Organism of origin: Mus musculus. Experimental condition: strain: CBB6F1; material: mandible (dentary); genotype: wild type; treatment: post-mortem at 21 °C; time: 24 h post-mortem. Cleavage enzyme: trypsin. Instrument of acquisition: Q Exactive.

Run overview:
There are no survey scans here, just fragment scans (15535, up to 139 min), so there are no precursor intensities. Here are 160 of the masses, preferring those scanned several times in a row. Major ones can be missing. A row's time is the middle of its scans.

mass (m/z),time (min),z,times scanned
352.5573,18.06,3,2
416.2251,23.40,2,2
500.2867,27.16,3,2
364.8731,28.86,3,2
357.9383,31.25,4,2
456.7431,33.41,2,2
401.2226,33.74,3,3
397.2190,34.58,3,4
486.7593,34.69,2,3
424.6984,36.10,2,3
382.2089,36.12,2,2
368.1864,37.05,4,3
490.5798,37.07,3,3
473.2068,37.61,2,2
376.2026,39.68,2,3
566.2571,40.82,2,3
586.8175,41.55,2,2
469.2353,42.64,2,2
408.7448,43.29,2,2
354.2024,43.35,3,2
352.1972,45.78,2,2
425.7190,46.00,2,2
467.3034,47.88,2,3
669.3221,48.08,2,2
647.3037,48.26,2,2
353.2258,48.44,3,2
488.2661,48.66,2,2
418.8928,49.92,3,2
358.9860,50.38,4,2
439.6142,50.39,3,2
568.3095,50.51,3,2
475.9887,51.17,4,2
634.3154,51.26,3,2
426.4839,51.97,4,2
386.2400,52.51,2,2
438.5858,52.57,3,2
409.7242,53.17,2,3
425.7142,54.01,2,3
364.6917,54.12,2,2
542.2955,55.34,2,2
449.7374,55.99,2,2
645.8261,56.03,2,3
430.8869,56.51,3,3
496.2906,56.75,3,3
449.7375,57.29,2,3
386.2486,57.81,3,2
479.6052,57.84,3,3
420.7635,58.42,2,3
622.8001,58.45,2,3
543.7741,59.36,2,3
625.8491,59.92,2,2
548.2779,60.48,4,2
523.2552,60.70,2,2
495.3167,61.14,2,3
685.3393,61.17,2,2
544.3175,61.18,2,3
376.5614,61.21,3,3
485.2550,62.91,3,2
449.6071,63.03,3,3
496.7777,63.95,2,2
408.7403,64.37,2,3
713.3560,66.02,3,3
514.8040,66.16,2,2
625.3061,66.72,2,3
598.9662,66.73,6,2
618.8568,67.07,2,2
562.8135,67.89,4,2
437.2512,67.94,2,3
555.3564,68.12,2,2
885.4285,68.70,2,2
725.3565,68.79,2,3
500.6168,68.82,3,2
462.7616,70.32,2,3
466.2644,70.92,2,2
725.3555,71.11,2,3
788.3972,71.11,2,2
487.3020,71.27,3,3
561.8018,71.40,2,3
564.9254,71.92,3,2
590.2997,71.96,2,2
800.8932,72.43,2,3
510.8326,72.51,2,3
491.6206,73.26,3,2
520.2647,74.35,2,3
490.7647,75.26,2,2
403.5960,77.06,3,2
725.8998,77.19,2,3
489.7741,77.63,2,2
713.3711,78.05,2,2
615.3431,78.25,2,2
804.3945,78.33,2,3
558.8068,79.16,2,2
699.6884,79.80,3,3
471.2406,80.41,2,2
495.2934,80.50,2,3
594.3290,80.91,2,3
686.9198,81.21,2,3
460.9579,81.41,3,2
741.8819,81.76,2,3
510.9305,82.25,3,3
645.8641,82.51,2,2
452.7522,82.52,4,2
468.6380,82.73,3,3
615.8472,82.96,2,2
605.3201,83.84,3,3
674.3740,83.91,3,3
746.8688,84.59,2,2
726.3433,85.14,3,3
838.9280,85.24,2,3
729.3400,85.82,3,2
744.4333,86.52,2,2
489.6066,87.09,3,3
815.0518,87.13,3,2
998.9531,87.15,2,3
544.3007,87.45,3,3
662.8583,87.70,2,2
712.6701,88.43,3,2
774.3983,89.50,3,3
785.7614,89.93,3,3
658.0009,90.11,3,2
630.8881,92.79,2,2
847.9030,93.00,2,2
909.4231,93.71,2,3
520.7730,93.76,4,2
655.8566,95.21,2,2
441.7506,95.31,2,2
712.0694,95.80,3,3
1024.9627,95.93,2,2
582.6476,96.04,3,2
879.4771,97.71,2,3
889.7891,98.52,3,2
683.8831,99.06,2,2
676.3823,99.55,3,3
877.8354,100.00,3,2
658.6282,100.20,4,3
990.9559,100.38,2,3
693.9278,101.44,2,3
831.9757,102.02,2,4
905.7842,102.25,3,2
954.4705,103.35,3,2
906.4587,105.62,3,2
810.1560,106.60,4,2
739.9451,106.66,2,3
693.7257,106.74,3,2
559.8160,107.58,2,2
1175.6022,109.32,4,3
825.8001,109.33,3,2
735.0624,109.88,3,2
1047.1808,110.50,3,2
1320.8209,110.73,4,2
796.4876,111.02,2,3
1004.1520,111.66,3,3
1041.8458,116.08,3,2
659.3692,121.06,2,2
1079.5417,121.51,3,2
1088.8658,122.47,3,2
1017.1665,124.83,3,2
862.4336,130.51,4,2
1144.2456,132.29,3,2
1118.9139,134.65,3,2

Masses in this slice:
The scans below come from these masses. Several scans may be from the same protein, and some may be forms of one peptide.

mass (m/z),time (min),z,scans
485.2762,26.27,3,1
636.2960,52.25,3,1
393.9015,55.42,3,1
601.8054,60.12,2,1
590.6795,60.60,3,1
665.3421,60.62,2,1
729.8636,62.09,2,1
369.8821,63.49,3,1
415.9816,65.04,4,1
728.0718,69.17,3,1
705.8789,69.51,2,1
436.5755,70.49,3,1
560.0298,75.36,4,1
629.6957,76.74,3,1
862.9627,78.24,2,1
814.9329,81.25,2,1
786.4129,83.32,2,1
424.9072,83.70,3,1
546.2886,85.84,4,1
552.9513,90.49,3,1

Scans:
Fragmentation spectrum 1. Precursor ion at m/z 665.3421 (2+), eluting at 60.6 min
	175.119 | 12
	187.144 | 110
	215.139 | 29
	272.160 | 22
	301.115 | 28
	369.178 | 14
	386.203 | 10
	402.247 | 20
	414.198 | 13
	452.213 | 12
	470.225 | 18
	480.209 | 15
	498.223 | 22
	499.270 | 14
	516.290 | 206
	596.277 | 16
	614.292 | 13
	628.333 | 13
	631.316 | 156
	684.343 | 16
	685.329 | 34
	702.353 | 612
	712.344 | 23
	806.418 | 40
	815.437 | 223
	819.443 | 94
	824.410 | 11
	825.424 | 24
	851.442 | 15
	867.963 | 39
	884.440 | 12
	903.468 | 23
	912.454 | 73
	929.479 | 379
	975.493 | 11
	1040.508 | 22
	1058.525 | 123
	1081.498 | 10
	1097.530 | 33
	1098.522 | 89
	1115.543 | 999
Hits: {"TLGENIADNGGLR": 0.99}
Protein: Phosphate-regulating neutral endopeptidase PHEX (Phex, P70669)
Matched peaks:
175.12,y1+
187.14,a2+
215.14,b2+
272.16,b3+
301.12,int GEN
402.25,y4+
414.20,int LGEN
498.22,b5-NH3+
516.29,y5+
614.29,y6-NH3+
628.33,b6+
631.32,y6+
684.34,y7-H2O+
685.33,y7-NH3+
702.35,y7+
815.44,y8+
912.45,y9-NH3+
929.48,y9+
1040.51,y10-H2O+
1058.53,y10+
1097.53,y11-H2O+
1098.52,y11-NH3+
1115.54,y11+

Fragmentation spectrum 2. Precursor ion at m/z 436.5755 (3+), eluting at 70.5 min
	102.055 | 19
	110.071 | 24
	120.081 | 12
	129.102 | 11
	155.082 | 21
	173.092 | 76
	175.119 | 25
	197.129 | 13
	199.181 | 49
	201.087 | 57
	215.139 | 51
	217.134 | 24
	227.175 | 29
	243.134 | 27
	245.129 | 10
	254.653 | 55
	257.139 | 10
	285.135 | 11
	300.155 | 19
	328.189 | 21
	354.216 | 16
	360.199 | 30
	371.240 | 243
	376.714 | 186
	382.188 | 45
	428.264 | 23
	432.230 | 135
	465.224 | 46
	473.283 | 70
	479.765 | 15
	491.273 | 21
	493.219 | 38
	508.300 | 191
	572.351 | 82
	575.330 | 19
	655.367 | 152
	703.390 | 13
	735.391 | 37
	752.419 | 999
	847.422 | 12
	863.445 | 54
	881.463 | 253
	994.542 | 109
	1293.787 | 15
Hits: {"AEILEPFHPVR": 0.99}
Protein: NADH dehydrogenase [ubiquinone] 1 subunit C2 (Ndufc2, Q9CQ54)
Matched peaks:
102.06,immonium E
110.07,immonium H
120.08,immonium F
173.09,a2+
175.12,y1+
197.13,int PV
199.18,int IL-CO
201.09,b2+
215.14,int EI-CO
217.13,int PF-CO
227.18,int IL
243.13,int EI
245.13,int PF
254.65,y4++
257.14,int FH-CO
285.14,int FH
328.19,y5++
354.22,y3-NH3+
371.24,y3+
376.71,y6++
382.19,int PFH
432.23,y7-H2O++
491.27,y4-NH3+
508.30,y4+
655.37,y5+
735.39,y6-NH3+
752.42,y6+
863.45,y7-H2O+
881.46,y7+
994.54,y8+

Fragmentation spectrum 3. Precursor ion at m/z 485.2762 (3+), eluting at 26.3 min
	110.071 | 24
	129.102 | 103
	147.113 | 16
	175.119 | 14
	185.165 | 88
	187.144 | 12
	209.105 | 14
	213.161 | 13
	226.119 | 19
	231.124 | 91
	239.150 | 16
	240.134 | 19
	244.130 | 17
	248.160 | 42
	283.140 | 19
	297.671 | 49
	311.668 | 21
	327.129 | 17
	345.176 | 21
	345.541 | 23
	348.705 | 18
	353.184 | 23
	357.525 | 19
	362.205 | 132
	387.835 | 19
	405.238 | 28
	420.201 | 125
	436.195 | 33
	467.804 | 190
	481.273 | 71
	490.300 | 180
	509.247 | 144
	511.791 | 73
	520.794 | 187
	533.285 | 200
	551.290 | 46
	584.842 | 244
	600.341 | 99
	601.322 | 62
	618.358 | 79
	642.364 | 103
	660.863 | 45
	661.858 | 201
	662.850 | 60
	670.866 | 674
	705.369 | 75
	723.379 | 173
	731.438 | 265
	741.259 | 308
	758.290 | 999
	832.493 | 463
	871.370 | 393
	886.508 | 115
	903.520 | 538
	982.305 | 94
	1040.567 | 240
Hits: {"LGDKHATLQKNTK": 0.99}
Protein: Transcription intermediary factor 1-beta (Trim28, Q62318)
Matched peaks:
110.07,immonium H
129.10,y1-H2O+
147.11,y1+
209.11,int HA
244.13,int DK
248.16,y2+
311.67,b6++
345.18,y3-NH3+
353.18,b7-H2O++
362.21,y3+
490.30,y4+
511.79,y9-H2O++
520.79,y9++
533.29,b5-H2O+
551.29,b5+
584.84,y10++
600.34,y5-H2O+
601.32,y5-NH3+
618.36,y5+
642.36,y11++
661.86,y12-H2O++
670.87,y12++
705.37,b7-H2O+
723.38,b7+
731.44,y6+
832.49,y7+
886.51,y8-NH3+
903.52,y8+
1040.57,y9+

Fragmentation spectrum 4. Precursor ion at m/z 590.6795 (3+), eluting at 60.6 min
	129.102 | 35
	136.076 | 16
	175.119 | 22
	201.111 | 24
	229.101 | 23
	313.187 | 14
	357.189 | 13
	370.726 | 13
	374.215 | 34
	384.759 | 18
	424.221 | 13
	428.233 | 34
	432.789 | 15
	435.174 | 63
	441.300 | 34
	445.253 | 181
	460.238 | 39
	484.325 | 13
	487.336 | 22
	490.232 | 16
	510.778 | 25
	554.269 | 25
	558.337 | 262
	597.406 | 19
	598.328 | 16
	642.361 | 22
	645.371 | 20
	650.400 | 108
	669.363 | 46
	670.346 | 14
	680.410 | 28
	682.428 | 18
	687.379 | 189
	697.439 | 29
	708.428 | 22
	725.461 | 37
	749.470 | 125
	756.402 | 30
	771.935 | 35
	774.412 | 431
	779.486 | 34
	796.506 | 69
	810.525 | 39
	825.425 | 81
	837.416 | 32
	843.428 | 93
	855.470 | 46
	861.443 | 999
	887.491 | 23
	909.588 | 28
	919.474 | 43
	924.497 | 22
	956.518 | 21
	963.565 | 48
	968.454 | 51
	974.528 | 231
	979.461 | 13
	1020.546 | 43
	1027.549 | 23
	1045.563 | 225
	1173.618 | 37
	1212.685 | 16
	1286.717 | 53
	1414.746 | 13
Hits: {"VKKQLQALSSELAQAR": 0.99}
Protein: Radixin (Rdx, P26043)
Matched peaks:
175.12,y1+
313.19,int LQA
357.19,y3-NH3+
374.22,y3+
445.25,y4+
484.33,b4+
558.34,y5+
597.41,b5+
669.36,y6-H2O+
670.35,y6-NH3+
687.38,y6+
725.46,b6+
756.40,y7-H2O+
771.94,y14++
774.41,y7+
779.49,b7-NH3+
796.51,b7+
843.43,y8-H2O+
861.44,y8+
909.59,b8+
956.52,y9-H2O+
974.53,y9+
1027.55,y10-H2O+
1045.56,y10+
1173.62,y11+
1286.72,y12+

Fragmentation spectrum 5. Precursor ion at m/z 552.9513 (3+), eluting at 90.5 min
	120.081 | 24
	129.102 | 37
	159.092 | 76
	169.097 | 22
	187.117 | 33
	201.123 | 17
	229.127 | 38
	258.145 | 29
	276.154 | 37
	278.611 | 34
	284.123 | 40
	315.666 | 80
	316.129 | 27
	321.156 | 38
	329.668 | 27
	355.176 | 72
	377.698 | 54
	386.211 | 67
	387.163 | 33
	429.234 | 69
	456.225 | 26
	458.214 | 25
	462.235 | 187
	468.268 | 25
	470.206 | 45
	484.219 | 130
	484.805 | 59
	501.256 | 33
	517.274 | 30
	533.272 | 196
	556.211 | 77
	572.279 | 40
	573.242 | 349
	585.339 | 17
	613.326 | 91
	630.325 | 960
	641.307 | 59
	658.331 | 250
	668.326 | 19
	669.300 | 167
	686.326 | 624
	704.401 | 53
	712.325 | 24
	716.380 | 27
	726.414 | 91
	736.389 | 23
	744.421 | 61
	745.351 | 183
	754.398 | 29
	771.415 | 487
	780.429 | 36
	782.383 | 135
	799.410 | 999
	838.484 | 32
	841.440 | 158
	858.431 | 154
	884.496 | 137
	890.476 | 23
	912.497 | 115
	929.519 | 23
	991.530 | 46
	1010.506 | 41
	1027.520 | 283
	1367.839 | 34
Hits: {"WDRDLLLDPAWEK": 0.99}
Protein: Alpha-actinin-2 (Actn2, Q9JI91) (or a close relative)
Matched peaks:
129.10,y1-H2O+
159.09,immonium W
169.10,int PA
258.15,y2-H2O+
276.15,y2+
278.61,b4-NH3++
284.12,int DPA
315.67,y5++
316.13,int WE
355.18,int PAW
387.16,int DRD
458.21,b3+
462.24,y3+
470.21,int DPAW
484.22,int PAWE
533.27,y4+
556.21,b4-NH3+
573.24,b4+
630.33,y5+
658.33,a5+
669.30,b5-NH3+
686.33,b5+
745.35,y6+
771.42,a6+
782.38,b6-NH3+
799.41,b6+
858.43,y7+
884.50,a7+
912.50,b7+
1027.52,b8+

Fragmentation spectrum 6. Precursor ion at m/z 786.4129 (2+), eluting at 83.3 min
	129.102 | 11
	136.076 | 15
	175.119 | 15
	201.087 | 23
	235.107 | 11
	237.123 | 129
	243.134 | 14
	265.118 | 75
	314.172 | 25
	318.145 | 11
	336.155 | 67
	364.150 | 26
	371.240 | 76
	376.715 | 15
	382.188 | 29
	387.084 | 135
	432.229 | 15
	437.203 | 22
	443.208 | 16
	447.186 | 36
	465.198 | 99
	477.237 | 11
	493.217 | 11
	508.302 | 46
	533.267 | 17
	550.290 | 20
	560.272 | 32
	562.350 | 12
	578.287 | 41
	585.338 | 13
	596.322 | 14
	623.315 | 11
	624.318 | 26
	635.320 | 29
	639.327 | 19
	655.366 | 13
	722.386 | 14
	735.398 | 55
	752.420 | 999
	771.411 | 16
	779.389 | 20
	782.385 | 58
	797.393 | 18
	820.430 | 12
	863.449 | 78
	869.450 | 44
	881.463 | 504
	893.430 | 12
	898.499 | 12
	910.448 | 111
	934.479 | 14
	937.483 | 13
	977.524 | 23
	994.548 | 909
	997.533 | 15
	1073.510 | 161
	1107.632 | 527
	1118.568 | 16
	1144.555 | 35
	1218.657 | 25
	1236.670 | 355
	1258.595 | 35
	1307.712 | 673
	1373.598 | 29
Compared with scan 2, this peptide measures about 264.11 Da heavier. Shared peaks include that scan's y1+, y3+, y4+, y5+, y6+, y6++, y7+ and y8+. Shifted by that mass: scan 2's b2+ to 465.20 (b4+ here).
Hits: {"TYAEILEPFHPVR": 0.99}
Protein: NADH dehydrogenase [ubiquinone] 1 subunit C2 (Ndufc2, Q9CQ54)
Matched peaks:
136.08,immonium Y
175.12,y1+
201.09,int AE
235.11,int YA
237.12,a2+
243.13,int EI
265.12,b2+
314.17,int AEI
318.15,b3-H2O+
336.16,b3+
364.15,int YAE
371.24,y3+
376.72,y6++
382.19,int PFH
432.23,y7-H2O++
437.20,a4+
447.19,b4-H2O+
465.20,b4+
477.24,int YAEI
508.30,y4+
550.29,a5+
560.27,b5-H2O+
578.29,b5+
655.37,y5+
735.40,y6-NH3+
752.42,y6+
863.45,y7-H2O+
881.46,y7+
977.52,y8-NH3+
994.55,y8+
1107.63,y9+
1218.66,y10-H2O+
1236.67,y10+
1307.71,y11+

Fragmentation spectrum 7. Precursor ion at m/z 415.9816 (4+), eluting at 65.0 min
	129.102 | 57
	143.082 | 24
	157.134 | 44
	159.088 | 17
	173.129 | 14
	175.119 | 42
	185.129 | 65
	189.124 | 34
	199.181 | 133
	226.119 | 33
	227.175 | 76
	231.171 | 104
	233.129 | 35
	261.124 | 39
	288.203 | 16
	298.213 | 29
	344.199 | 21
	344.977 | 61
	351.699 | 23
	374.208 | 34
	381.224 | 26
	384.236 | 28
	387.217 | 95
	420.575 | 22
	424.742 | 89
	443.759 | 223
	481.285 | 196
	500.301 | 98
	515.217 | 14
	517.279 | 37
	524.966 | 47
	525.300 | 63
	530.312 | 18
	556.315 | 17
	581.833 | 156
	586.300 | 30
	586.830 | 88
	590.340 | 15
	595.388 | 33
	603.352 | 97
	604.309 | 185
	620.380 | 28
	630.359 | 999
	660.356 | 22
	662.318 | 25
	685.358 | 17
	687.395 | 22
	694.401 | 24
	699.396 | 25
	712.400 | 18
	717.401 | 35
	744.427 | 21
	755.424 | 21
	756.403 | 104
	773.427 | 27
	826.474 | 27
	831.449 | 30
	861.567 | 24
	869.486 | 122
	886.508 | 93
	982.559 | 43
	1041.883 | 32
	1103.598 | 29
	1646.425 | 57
Hits: {"ASDKPYILAEELRR": 0.99}
Protein: Alpha-actinin-2 (Actn2, Q9JI91)
Matched peaks:
157.13,int LA-CO
175.12,y1+
185.13,int LA
199.18,int IL-CO
227.18,int IL
233.13,int PY-CO
261.12,int PY
298.21,int ILA
351.70,y5++
374.21,int PYI
387.22,y6++
420.58,y10+++
443.76,y7++
500.30,y8++
556.32,y4-NH3+
581.83,y9++
630.36,y10++
662.32,b6+
685.36,y5-NH3+
694.40,y11++
755.42,y6-H2O+
756.40,y6-NH3+
773.43,y6+
869.49,y7-NH3+
886.51,y7+

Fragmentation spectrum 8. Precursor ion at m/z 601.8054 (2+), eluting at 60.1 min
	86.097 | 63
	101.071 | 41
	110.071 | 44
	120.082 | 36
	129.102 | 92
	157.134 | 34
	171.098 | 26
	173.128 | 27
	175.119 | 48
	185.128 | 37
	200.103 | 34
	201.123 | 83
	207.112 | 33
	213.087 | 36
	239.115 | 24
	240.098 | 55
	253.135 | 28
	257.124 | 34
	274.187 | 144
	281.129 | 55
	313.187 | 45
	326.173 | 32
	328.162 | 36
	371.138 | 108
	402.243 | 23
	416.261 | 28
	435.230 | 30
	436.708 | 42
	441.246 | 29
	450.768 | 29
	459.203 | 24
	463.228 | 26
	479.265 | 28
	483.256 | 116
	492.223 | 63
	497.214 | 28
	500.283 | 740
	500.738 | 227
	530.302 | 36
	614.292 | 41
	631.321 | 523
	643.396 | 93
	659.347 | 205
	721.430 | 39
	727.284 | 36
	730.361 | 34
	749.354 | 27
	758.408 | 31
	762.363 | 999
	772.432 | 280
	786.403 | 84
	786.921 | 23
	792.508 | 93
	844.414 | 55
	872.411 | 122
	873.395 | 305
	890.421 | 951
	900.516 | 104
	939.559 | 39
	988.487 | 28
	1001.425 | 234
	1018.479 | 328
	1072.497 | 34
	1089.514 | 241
Hits: {"IAQQMMPEVR": 0.99}
Protein: V-type proton ATPase subunit E 1 (Atp6v1e1, P50518)
Matched peaks:
86.10,immonium L/I
101.07,immonium Q
157.13,a2+
175.12,y1+
185.13,b2+
200.10,int AQ
257.12,int QQ
274.19,y2+
313.19,b3+
326.17,int PEV
328.16,int AQQ
436.71,y7-H2O++
441.25,b4+
459.20,int AQQM
483.26,y4-NH3+
500.28,y4+
500.74,y8-H2O++
614.29,y5-NH3+
631.32,y5+
762.36,y6+
872.41,y7-H2O+
873.40,y7-NH3+
890.42,y7+
1018.48,y8+
1072.50,y9-NH3+
1089.51,y9+

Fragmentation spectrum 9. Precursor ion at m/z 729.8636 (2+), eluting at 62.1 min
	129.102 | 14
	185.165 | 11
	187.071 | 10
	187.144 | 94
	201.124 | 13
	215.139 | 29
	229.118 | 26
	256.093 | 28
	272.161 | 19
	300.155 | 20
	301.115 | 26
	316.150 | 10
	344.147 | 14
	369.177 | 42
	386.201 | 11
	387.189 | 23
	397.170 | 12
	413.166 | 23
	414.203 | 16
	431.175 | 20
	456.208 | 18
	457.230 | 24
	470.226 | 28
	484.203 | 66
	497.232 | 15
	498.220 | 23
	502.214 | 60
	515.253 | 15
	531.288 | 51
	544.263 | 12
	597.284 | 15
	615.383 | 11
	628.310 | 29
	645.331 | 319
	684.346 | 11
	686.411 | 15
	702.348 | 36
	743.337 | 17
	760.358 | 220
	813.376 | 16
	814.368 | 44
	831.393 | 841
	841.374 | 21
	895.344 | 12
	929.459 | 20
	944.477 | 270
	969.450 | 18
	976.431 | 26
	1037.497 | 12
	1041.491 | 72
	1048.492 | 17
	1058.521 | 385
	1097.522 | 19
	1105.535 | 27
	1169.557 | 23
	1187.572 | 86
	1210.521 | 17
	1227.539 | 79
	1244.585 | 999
Against scan 1, the neutral mass is about 129.04 Da heavier. The peaks in common include that scan's b2+ and b3+. Shifted by that mass: that scan's y4+ to 531.29 (y5+ here), y5+ to 645.33 (y6+ here), y6+ to 760.36 (y7+ here), y7+ to 831.39 (y8+ here), y8+ to 944.48 (y9+ here).
Hits: {"TLGENIADNGGLRE": 0.99}
Protein: Phosphate-regulating neutral endopeptidase PHEX (Phex, P70669)
Matched peaks:
187.07,int GE
187.14,a2+
215.14,b2+
272.16,b3+
300.16,int LGE
301.12,int GEN
497.23,b5-H2O+
498.22,b5-NH3+
531.29,y5+
628.31,y6-NH3+
645.33,y6+
743.34,y7-NH3+
760.36,y7+
813.38,y8-H2O+
814.37,y8-NH3+
831.39,y8+
944.48,y9+
1041.49,y10-NH3+
1058.52,y10+
1169.56,y11-H2O+
1187.57,y11+
1244.59,y12+

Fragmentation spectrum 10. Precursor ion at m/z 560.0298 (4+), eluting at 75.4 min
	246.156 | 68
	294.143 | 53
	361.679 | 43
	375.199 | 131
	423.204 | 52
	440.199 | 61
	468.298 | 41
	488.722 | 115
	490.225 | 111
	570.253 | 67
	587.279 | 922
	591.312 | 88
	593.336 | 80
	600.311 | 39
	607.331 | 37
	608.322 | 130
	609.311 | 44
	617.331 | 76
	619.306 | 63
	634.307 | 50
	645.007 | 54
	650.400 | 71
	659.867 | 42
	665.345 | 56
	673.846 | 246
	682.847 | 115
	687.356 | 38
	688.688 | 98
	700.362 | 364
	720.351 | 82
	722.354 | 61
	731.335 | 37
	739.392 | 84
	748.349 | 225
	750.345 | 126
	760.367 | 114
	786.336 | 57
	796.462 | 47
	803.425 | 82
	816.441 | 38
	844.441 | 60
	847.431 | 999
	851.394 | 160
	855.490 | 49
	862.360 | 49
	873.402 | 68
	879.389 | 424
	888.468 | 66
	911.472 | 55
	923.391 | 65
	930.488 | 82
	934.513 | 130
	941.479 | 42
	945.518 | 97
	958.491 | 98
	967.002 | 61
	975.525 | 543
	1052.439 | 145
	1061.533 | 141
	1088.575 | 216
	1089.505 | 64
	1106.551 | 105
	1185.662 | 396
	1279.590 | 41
Hits: {"[Acetyl]-MMNGRPGHEPLKFLPDEAR": 0.99}
Protein: NADH dehydrogenase [ubiquinone] 1 subunit C2 (Ndufc2, Q9CQ54)
Matched peaks:
246.16,y2+
294.14,y5++
375.20,y3+
490.23,y4+
570.25,y5-NH3+
587.28,y5+
593.34,y10++
645.01,y17+++
688.69,y18+++
700.36,y6+
760.37,b13-H2O++
786.34,b7+
803.43,y14++
847.43,y7+
923.39,b8+
958.49,y8-NH3+
967.00,y17++
975.53,y8+
1052.44,b9+
1185.66,y10+

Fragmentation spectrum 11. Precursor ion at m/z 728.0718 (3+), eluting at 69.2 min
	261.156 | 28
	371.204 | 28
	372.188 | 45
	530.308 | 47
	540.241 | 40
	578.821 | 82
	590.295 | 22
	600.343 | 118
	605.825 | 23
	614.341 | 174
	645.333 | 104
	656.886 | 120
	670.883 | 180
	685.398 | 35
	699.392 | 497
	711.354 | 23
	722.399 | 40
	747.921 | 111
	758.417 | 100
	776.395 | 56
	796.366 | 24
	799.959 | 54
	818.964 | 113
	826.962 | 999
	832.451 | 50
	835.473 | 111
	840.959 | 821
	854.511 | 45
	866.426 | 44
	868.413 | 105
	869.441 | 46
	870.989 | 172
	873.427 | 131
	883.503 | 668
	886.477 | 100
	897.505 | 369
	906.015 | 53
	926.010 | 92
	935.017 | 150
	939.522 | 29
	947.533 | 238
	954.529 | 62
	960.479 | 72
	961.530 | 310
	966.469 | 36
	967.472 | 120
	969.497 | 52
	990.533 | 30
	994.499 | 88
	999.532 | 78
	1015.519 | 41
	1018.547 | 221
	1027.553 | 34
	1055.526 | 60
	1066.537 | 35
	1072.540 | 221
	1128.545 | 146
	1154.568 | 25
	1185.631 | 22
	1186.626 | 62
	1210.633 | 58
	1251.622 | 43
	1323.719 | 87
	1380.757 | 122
Hits: {"LRRQFAAQANAIGPWIQNK": 0.99}
Protein: Alpha-actinin-2 (Actn2, Q9JI91)
Matched peaks:
261.16,y2+
371.20,y3-H2O+
372.19,y3-NH3+
578.82,b10++
605.83,b11-NH3++
614.34,b11++
670.88,b12++
699.39,b13++
722.40,prec-NH3+++
747.92,b14++
832.45,b15-NH3++
840.96,b15++
897.51,b16++
954.53,b8-NH3+
961.53,b17++
1018.55,b18++
1380.76,b13-NH3+

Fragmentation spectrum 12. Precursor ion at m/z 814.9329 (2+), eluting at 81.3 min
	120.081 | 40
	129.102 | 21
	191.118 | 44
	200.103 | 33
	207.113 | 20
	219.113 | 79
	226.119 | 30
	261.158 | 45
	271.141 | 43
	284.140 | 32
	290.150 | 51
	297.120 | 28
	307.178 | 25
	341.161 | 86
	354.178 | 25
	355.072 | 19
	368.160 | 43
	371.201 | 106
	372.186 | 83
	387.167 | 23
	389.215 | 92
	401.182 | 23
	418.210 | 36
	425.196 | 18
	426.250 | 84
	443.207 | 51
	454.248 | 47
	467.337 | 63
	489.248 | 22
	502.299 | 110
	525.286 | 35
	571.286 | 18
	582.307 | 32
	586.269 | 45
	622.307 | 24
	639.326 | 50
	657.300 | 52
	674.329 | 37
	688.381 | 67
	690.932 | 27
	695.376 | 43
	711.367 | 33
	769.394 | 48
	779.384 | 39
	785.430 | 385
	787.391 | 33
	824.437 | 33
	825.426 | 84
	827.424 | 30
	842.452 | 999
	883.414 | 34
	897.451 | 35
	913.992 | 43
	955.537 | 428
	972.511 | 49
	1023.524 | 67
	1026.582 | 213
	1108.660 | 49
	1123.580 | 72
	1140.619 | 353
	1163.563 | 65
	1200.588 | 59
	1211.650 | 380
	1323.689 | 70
Hits: {"FAAQANAIGPWIQNK": 0.99}
Protein: Alpha-actinin-2 (Actn2, Q9JI91)
Matched peaks:
120.08,immonium F
129.10,y1-H2O+
191.12,a2+
200.10,int AQ
219.11,b2+
261.16,y2+
271.14,int AAQ
284.14,int PW
290.15,b3+
341.16,int GPW
372.19,y3-NH3+
389.22,y3+
401.18,b4-NH3+
418.21,b4+
454.25,int IGPW
489.25,b5+
502.30,y4+
525.29,int PWIQ
586.27,b6-NH3+
639.33,int PWIQN
657.30,b7-NH3+
674.33,b7+
688.38,y5+
769.39,b8-H2O+
785.43,y6+
825.43,y7-NH3+
842.45,y7+
955.54,y8+
1026.58,y9+
1123.58,y10-NH3+
1140.62,y10+
1211.65,y11+

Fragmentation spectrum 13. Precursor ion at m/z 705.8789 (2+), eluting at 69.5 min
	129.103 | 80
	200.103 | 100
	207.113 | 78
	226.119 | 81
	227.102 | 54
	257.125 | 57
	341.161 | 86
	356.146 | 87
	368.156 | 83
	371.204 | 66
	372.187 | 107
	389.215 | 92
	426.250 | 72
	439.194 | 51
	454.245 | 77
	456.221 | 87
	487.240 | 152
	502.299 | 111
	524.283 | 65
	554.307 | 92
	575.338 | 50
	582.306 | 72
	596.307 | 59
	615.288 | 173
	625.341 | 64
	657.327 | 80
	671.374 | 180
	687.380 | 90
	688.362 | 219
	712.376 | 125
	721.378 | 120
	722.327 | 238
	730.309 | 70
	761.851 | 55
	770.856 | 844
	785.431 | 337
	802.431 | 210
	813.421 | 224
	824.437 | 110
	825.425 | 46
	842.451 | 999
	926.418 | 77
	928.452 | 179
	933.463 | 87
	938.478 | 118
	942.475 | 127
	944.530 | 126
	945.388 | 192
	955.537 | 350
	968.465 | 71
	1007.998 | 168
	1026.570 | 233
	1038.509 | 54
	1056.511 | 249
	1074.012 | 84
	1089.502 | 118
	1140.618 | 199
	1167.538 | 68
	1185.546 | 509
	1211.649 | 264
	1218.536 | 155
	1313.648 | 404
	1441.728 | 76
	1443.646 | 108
Relative to scan 12, this peptide measures about 218.11 Da lighter. Recurring here: scan 12's y3+, y4+, y6+, y7+, y8+, y9+, y10+ and y11+. Shifted by that mass: scan 12's b4+ to 200.10 (b2+ here), b7+ to 456.22 (b5+ here).
Hits: {"AQANAIGPWIQNK": 0.99}
Protein: Alpha-actinin-2 (Actn2, Q9JI91)
Matched peaks:
129.10,y1-H2O+
200.10,b2+
257.13,int ANA
341.16,int GPW
368.16,b4-NH3+
371.20,y3-H2O+
372.19,y3-NH3+
389.22,y3+
439.19,b5-NH3+
454.25,int IGPW
456.22,b5+
502.30,y4+
785.43,y6+
825.43,y7-NH3+
842.45,y7+
955.54,y8+
1026.57,y9+
1140.62,y10+
1211.65,y11+

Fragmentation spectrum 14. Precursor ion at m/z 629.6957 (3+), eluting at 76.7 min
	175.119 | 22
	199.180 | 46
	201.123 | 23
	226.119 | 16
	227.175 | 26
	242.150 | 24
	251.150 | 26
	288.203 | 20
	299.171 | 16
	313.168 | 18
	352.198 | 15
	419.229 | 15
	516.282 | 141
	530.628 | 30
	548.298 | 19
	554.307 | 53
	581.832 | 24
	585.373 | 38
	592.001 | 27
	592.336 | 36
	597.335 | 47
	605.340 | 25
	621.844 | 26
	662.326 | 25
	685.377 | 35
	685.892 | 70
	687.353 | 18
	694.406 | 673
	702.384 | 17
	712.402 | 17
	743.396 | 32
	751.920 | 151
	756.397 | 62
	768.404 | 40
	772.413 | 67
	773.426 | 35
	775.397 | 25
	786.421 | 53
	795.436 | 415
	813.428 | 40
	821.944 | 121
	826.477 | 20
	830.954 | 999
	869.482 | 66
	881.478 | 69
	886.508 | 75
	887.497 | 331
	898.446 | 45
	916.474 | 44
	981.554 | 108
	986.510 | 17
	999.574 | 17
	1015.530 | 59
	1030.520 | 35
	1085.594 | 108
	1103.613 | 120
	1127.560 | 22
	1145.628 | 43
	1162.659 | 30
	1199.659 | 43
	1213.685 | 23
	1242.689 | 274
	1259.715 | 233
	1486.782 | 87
Against scan 7, this peptide measures about 226.17 Da heavier. Recurring here: that scan's y1+, y6+, y7+, y9++ and y11++.
Hits: {"ILASDKPYILAEELRR": 0.99}
Protein: Alpha-actinin-2 (Actn2, Q9JI91)
Matched peaks:
175.12,y1+
199.18,a2+
227.18,b2+
530.63,y13+++
554.31,y14+++
581.83,y9++
592.00,y15+++
592.34,y15+++ isotope
621.84,y10-NH3++
685.89,y11-NH3++
694.41,y11++
702.38,y5+
751.92,y12++
756.40,y6-NH3+
773.43,y6+
795.44,y13++
821.94,y14-H2O++
830.95,y14++
869.48,y7-NH3+
886.51,y7+
887.50,y15++
1145.63,y9-NH3+
1162.66,y9+
1242.69,y10-NH3+
1259.72,y10+

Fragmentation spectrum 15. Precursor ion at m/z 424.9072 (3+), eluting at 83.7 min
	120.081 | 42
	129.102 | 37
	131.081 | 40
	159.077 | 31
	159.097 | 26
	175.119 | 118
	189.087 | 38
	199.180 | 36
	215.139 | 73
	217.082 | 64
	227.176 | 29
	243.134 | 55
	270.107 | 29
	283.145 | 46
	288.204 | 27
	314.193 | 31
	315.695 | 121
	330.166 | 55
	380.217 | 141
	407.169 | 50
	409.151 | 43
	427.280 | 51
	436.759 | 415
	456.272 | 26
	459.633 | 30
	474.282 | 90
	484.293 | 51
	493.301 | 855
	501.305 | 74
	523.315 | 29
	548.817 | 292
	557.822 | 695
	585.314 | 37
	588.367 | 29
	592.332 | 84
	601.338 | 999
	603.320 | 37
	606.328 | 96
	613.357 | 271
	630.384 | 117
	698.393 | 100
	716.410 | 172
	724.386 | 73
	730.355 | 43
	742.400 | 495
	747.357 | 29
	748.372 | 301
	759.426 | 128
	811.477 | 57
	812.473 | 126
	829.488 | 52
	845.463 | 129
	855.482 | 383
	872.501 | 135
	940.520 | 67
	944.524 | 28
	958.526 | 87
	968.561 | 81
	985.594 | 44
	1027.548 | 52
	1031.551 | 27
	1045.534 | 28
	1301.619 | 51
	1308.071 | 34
Hits: {"ASELLEWIRR": 0.99}
Protein: Alpha-actinin-2 (Actn2, Q9JI91) (or a close relative)
Matched peaks:
131.08,a2+
159.08,b2+
175.12,y1+
189.09,int SE-CO
199.18,int LL-CO
215.14,int EL-CO
217.08,int SE
227.18,int LL
243.13,int EL
270.11,b3-H2O+
314.19,y2-NH3+
315.70,y4++
330.17,int SEL
380.22,y5++
427.28,y3-NH3+
436.76,y6++
456.27,int WIR
484.29,y7-H2O++
493.30,y7++
548.82,y8-H2O++
557.82,y8++
585.31,int EWIR
592.33,y9-H2O++
601.34,y9++
613.36,y4-NH3+
630.38,y4+
742.40,y5-NH3+
759.43,y5+
855.48,y6-NH3+
968.56,y7-NH3+
985.59,y7+

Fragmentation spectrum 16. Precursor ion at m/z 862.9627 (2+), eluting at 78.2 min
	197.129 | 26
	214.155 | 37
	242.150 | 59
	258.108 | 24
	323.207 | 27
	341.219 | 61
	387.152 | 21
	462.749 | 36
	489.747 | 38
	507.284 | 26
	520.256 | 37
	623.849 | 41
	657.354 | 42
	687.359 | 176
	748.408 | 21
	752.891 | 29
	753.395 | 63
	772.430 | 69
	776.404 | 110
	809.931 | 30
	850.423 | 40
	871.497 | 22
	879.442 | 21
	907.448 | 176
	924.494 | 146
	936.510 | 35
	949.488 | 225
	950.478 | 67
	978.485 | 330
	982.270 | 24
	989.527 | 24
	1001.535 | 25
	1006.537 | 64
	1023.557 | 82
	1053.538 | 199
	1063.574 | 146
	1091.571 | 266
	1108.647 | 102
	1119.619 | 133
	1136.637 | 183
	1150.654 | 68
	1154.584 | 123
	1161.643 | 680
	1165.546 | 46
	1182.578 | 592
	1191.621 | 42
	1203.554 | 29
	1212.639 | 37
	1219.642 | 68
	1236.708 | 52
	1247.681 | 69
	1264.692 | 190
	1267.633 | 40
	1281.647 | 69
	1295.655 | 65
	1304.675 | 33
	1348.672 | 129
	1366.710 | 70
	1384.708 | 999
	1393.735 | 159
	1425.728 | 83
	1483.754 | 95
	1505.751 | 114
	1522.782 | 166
Hits: {"QLVPVRDQSLQEELA": 0.99}
Protein: Alpha-actinin-2 (Actn2, Q9JI91)
Matched peaks:
214.16,a2+
242.15,b2+
323.21,b3-H2O+
341.22,b3+
387.15,int QEE
623.85,b11-H2O++
752.89,b13-H2O++
753.40,b13-NH3++
809.93,b14-NH3++
936.51,b8+
1006.54,b9-NH3+
1023.56,b9+
1108.65,a10+
1119.62,b10-NH3+
1136.64,b10+
1236.71,a11+
1247.68,b11-NH3+
1264.69,b11+
1366.71,y12-H2O+
1384.71,y12+
1393.74,b12+
1483.75,y13+
1505.75,b13-NH3+
1522.78,b13+

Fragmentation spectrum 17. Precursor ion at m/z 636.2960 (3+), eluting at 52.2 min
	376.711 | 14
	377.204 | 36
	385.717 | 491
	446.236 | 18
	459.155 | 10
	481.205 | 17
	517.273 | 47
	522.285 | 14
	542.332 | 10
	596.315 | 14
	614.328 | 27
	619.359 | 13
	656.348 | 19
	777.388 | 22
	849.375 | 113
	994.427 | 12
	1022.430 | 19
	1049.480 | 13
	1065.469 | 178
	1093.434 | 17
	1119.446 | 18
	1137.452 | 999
Hits: {"[Acetyl]-MDTSYPREDPRAPSSR": 0.90}
Protein: Interferon-induced transmembrane protein 5 (Ifitm5, O88728)
Matched peaks:
376.71,y7-H2O++
377.20,y7-NH3++
385.72,y7++
446.24,y4+
459.16,b4-H2O+
517.27,y5+
596.32,int PRAPSS
656.35,y6-NH3+
994.43,a8+
1022.43,b8+
1119.45,b9-H2O+
1137.45,b9+

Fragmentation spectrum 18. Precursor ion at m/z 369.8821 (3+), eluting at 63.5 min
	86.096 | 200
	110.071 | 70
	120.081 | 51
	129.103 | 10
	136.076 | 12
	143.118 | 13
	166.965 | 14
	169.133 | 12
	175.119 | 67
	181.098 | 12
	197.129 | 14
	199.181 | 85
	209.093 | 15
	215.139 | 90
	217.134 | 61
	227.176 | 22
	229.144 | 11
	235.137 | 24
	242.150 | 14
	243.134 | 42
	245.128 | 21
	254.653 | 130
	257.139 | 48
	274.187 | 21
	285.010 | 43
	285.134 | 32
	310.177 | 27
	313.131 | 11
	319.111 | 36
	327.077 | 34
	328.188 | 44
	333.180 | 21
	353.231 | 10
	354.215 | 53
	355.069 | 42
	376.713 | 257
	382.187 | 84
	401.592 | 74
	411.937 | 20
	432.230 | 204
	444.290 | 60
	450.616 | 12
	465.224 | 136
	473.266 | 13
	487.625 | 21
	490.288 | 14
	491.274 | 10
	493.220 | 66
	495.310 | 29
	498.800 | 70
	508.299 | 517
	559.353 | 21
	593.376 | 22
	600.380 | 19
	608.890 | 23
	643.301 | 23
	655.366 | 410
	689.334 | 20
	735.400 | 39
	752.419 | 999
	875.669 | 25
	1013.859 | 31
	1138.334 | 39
Relative to scan 2, the neutral mass is about 200.08 Da lighter. Recurring here: scan 2's y1+, y4+, y4++, y5+, y5++, y6+ and y6++.
Hits: {"ILEPFHPVR": 0.99}
Protein: NADH dehydrogenase [ubiquinone] 1 subunit C2 (Ndufc2, Q9CQ54)
Matched peaks:
86.10,immonium L/I
110.07,immonium H
120.08,immonium F
169.13,int PV-CO
175.12,y1+
197.13,int PV
199.18,a2+
215.14,int LE-CO
217.13,int PF-CO
227.18,b2+
243.13,int LE
245.13,int PF
254.65,y4++
257.14,int FH-CO
274.19,y2+
285.13,int FH
328.19,y5++
353.23,y3-H2O+
354.22,y3-NH3+
376.71,y6++
382.19,int PFH
432.23,y7-H2O++
490.29,y4-H2O+
491.27,y4-NH3+
508.30,y4+
655.37,y5+
735.40,y6-NH3+
752.42,y6+

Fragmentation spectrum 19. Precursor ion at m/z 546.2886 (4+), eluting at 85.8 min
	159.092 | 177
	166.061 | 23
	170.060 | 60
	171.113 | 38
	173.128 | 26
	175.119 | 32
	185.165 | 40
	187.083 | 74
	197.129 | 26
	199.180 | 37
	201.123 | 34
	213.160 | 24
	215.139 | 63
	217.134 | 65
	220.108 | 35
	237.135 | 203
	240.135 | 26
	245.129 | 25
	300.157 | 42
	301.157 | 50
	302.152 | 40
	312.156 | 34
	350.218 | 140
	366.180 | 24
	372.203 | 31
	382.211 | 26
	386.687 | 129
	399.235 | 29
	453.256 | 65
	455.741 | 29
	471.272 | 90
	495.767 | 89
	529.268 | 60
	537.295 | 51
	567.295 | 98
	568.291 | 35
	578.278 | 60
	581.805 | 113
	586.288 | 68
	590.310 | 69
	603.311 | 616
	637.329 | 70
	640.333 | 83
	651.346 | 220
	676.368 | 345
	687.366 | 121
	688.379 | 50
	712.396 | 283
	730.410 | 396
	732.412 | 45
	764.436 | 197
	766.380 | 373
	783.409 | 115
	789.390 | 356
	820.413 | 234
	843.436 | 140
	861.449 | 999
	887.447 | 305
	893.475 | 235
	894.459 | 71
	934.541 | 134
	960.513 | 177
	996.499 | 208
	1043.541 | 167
Hits: no confident match

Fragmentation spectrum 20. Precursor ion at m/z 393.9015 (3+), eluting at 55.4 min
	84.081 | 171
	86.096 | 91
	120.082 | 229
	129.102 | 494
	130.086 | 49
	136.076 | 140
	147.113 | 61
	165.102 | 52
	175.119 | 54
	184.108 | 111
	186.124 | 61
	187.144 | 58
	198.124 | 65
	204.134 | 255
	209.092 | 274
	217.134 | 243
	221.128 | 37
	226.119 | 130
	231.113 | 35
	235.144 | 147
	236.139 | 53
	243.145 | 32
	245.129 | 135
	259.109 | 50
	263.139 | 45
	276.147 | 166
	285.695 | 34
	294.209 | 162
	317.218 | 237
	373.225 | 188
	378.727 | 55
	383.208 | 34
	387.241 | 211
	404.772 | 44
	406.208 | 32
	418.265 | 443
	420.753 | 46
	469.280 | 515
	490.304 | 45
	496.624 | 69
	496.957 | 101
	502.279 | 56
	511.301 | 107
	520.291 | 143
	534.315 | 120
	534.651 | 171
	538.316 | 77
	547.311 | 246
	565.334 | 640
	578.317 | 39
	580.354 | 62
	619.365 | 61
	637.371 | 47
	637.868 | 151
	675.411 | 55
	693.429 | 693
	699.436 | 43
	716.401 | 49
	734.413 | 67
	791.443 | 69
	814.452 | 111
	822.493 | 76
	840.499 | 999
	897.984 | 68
Hits: {"NKPFKFTLGK": 0.99}
Protein: Peptidyl-prolyl cis-trans isomerase FKBP1A (Fkbp1a, P26883)
Matched peaks:
84.08,immonium K-NH3
86.10,immonium L/I
120.08,immonium F
129.10,y1-H2O+
130.09,y1-NH3+
147.11,y1+
186.12,y2-H2O+
204.13,y2+
217.13,int PF-CO
226.12,b2-NH3+
243.15,b2+
245.13,int PF
317.22,y3+
373.23,int KPF
418.27,y4+
420.75,y7++
469.28,y8++
490.30,int KFTL
520.29,int PFKF
565.33,y5+
693.43,y6+
822.49,y7-H2O+
840.50,y7+

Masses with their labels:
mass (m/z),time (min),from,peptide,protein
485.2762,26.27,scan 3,LGDKHATLQKNTK,Trim28
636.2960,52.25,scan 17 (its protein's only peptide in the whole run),[Acetyl]-MDTSYPREDPRAPSSR,Ifitm5 (rests on one peptide)
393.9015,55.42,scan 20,NKPFKFTLGK,Fkbp1a
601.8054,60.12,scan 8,IAQQMMPEVR,Atp6v1e1
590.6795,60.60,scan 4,VKKQLQALSSELAQAR,Rdx
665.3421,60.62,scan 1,TLGENIADNGGLR,Phex
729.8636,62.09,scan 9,TLGENIADNGGLRE,Phex
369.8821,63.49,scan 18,ILEPFHPVR,Ndufc2
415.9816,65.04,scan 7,ASDKPYILAEELRR,Actn2
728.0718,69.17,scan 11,LRRQFAAQANAIGPWIQNK,Actn2
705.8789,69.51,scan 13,AQANAIGPWIQNK,Actn2
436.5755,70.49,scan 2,AEILEPFHPVR,Ndufc2
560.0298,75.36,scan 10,[Acetyl]-MMNGRPGHEPLKFLPDEAR,Ndufc2
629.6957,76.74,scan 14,ILASDKPYILAEELRR,Actn2
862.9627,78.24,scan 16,QLVPVRDQSLQEELA,Actn2
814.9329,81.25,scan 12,FAAQANAIGPWIQNK,Actn2
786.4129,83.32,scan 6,TYAEILEPFHPVR,Ndufc2
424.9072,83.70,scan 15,ASELLEWIRR,Actn2 (or a close relative)
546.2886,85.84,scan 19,unlabelled,-
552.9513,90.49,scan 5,WDRDLLLDPAWEK,Actn2 (or a close relative)

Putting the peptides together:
- Scans 1 and 9: 2 peptides of Phosphate-regulating neutral endopeptidase PHEX (Phex, P70669). These scans cover residues 639-652 of its 749 residues.
- Scans 2, 6, 10 and 18: 4 peptides of NADH dehydrogenase [ubiquinone] 1 subunit C2 (Ndufc2, Q9CQ54). These scans cover residues 1-19 and 108-120 of its 120 residues.
- Scans 5, 7, 11, 12, 13, 14, 15 and 16: 8 peptides of Alpha-actinin-2 (Actn2, Q9JI91). These scans cover residues 26-38, 290-299, 616-630, 638-656 and 837-852 of its 894 residues. 2 of the peptides could also come from a close relative.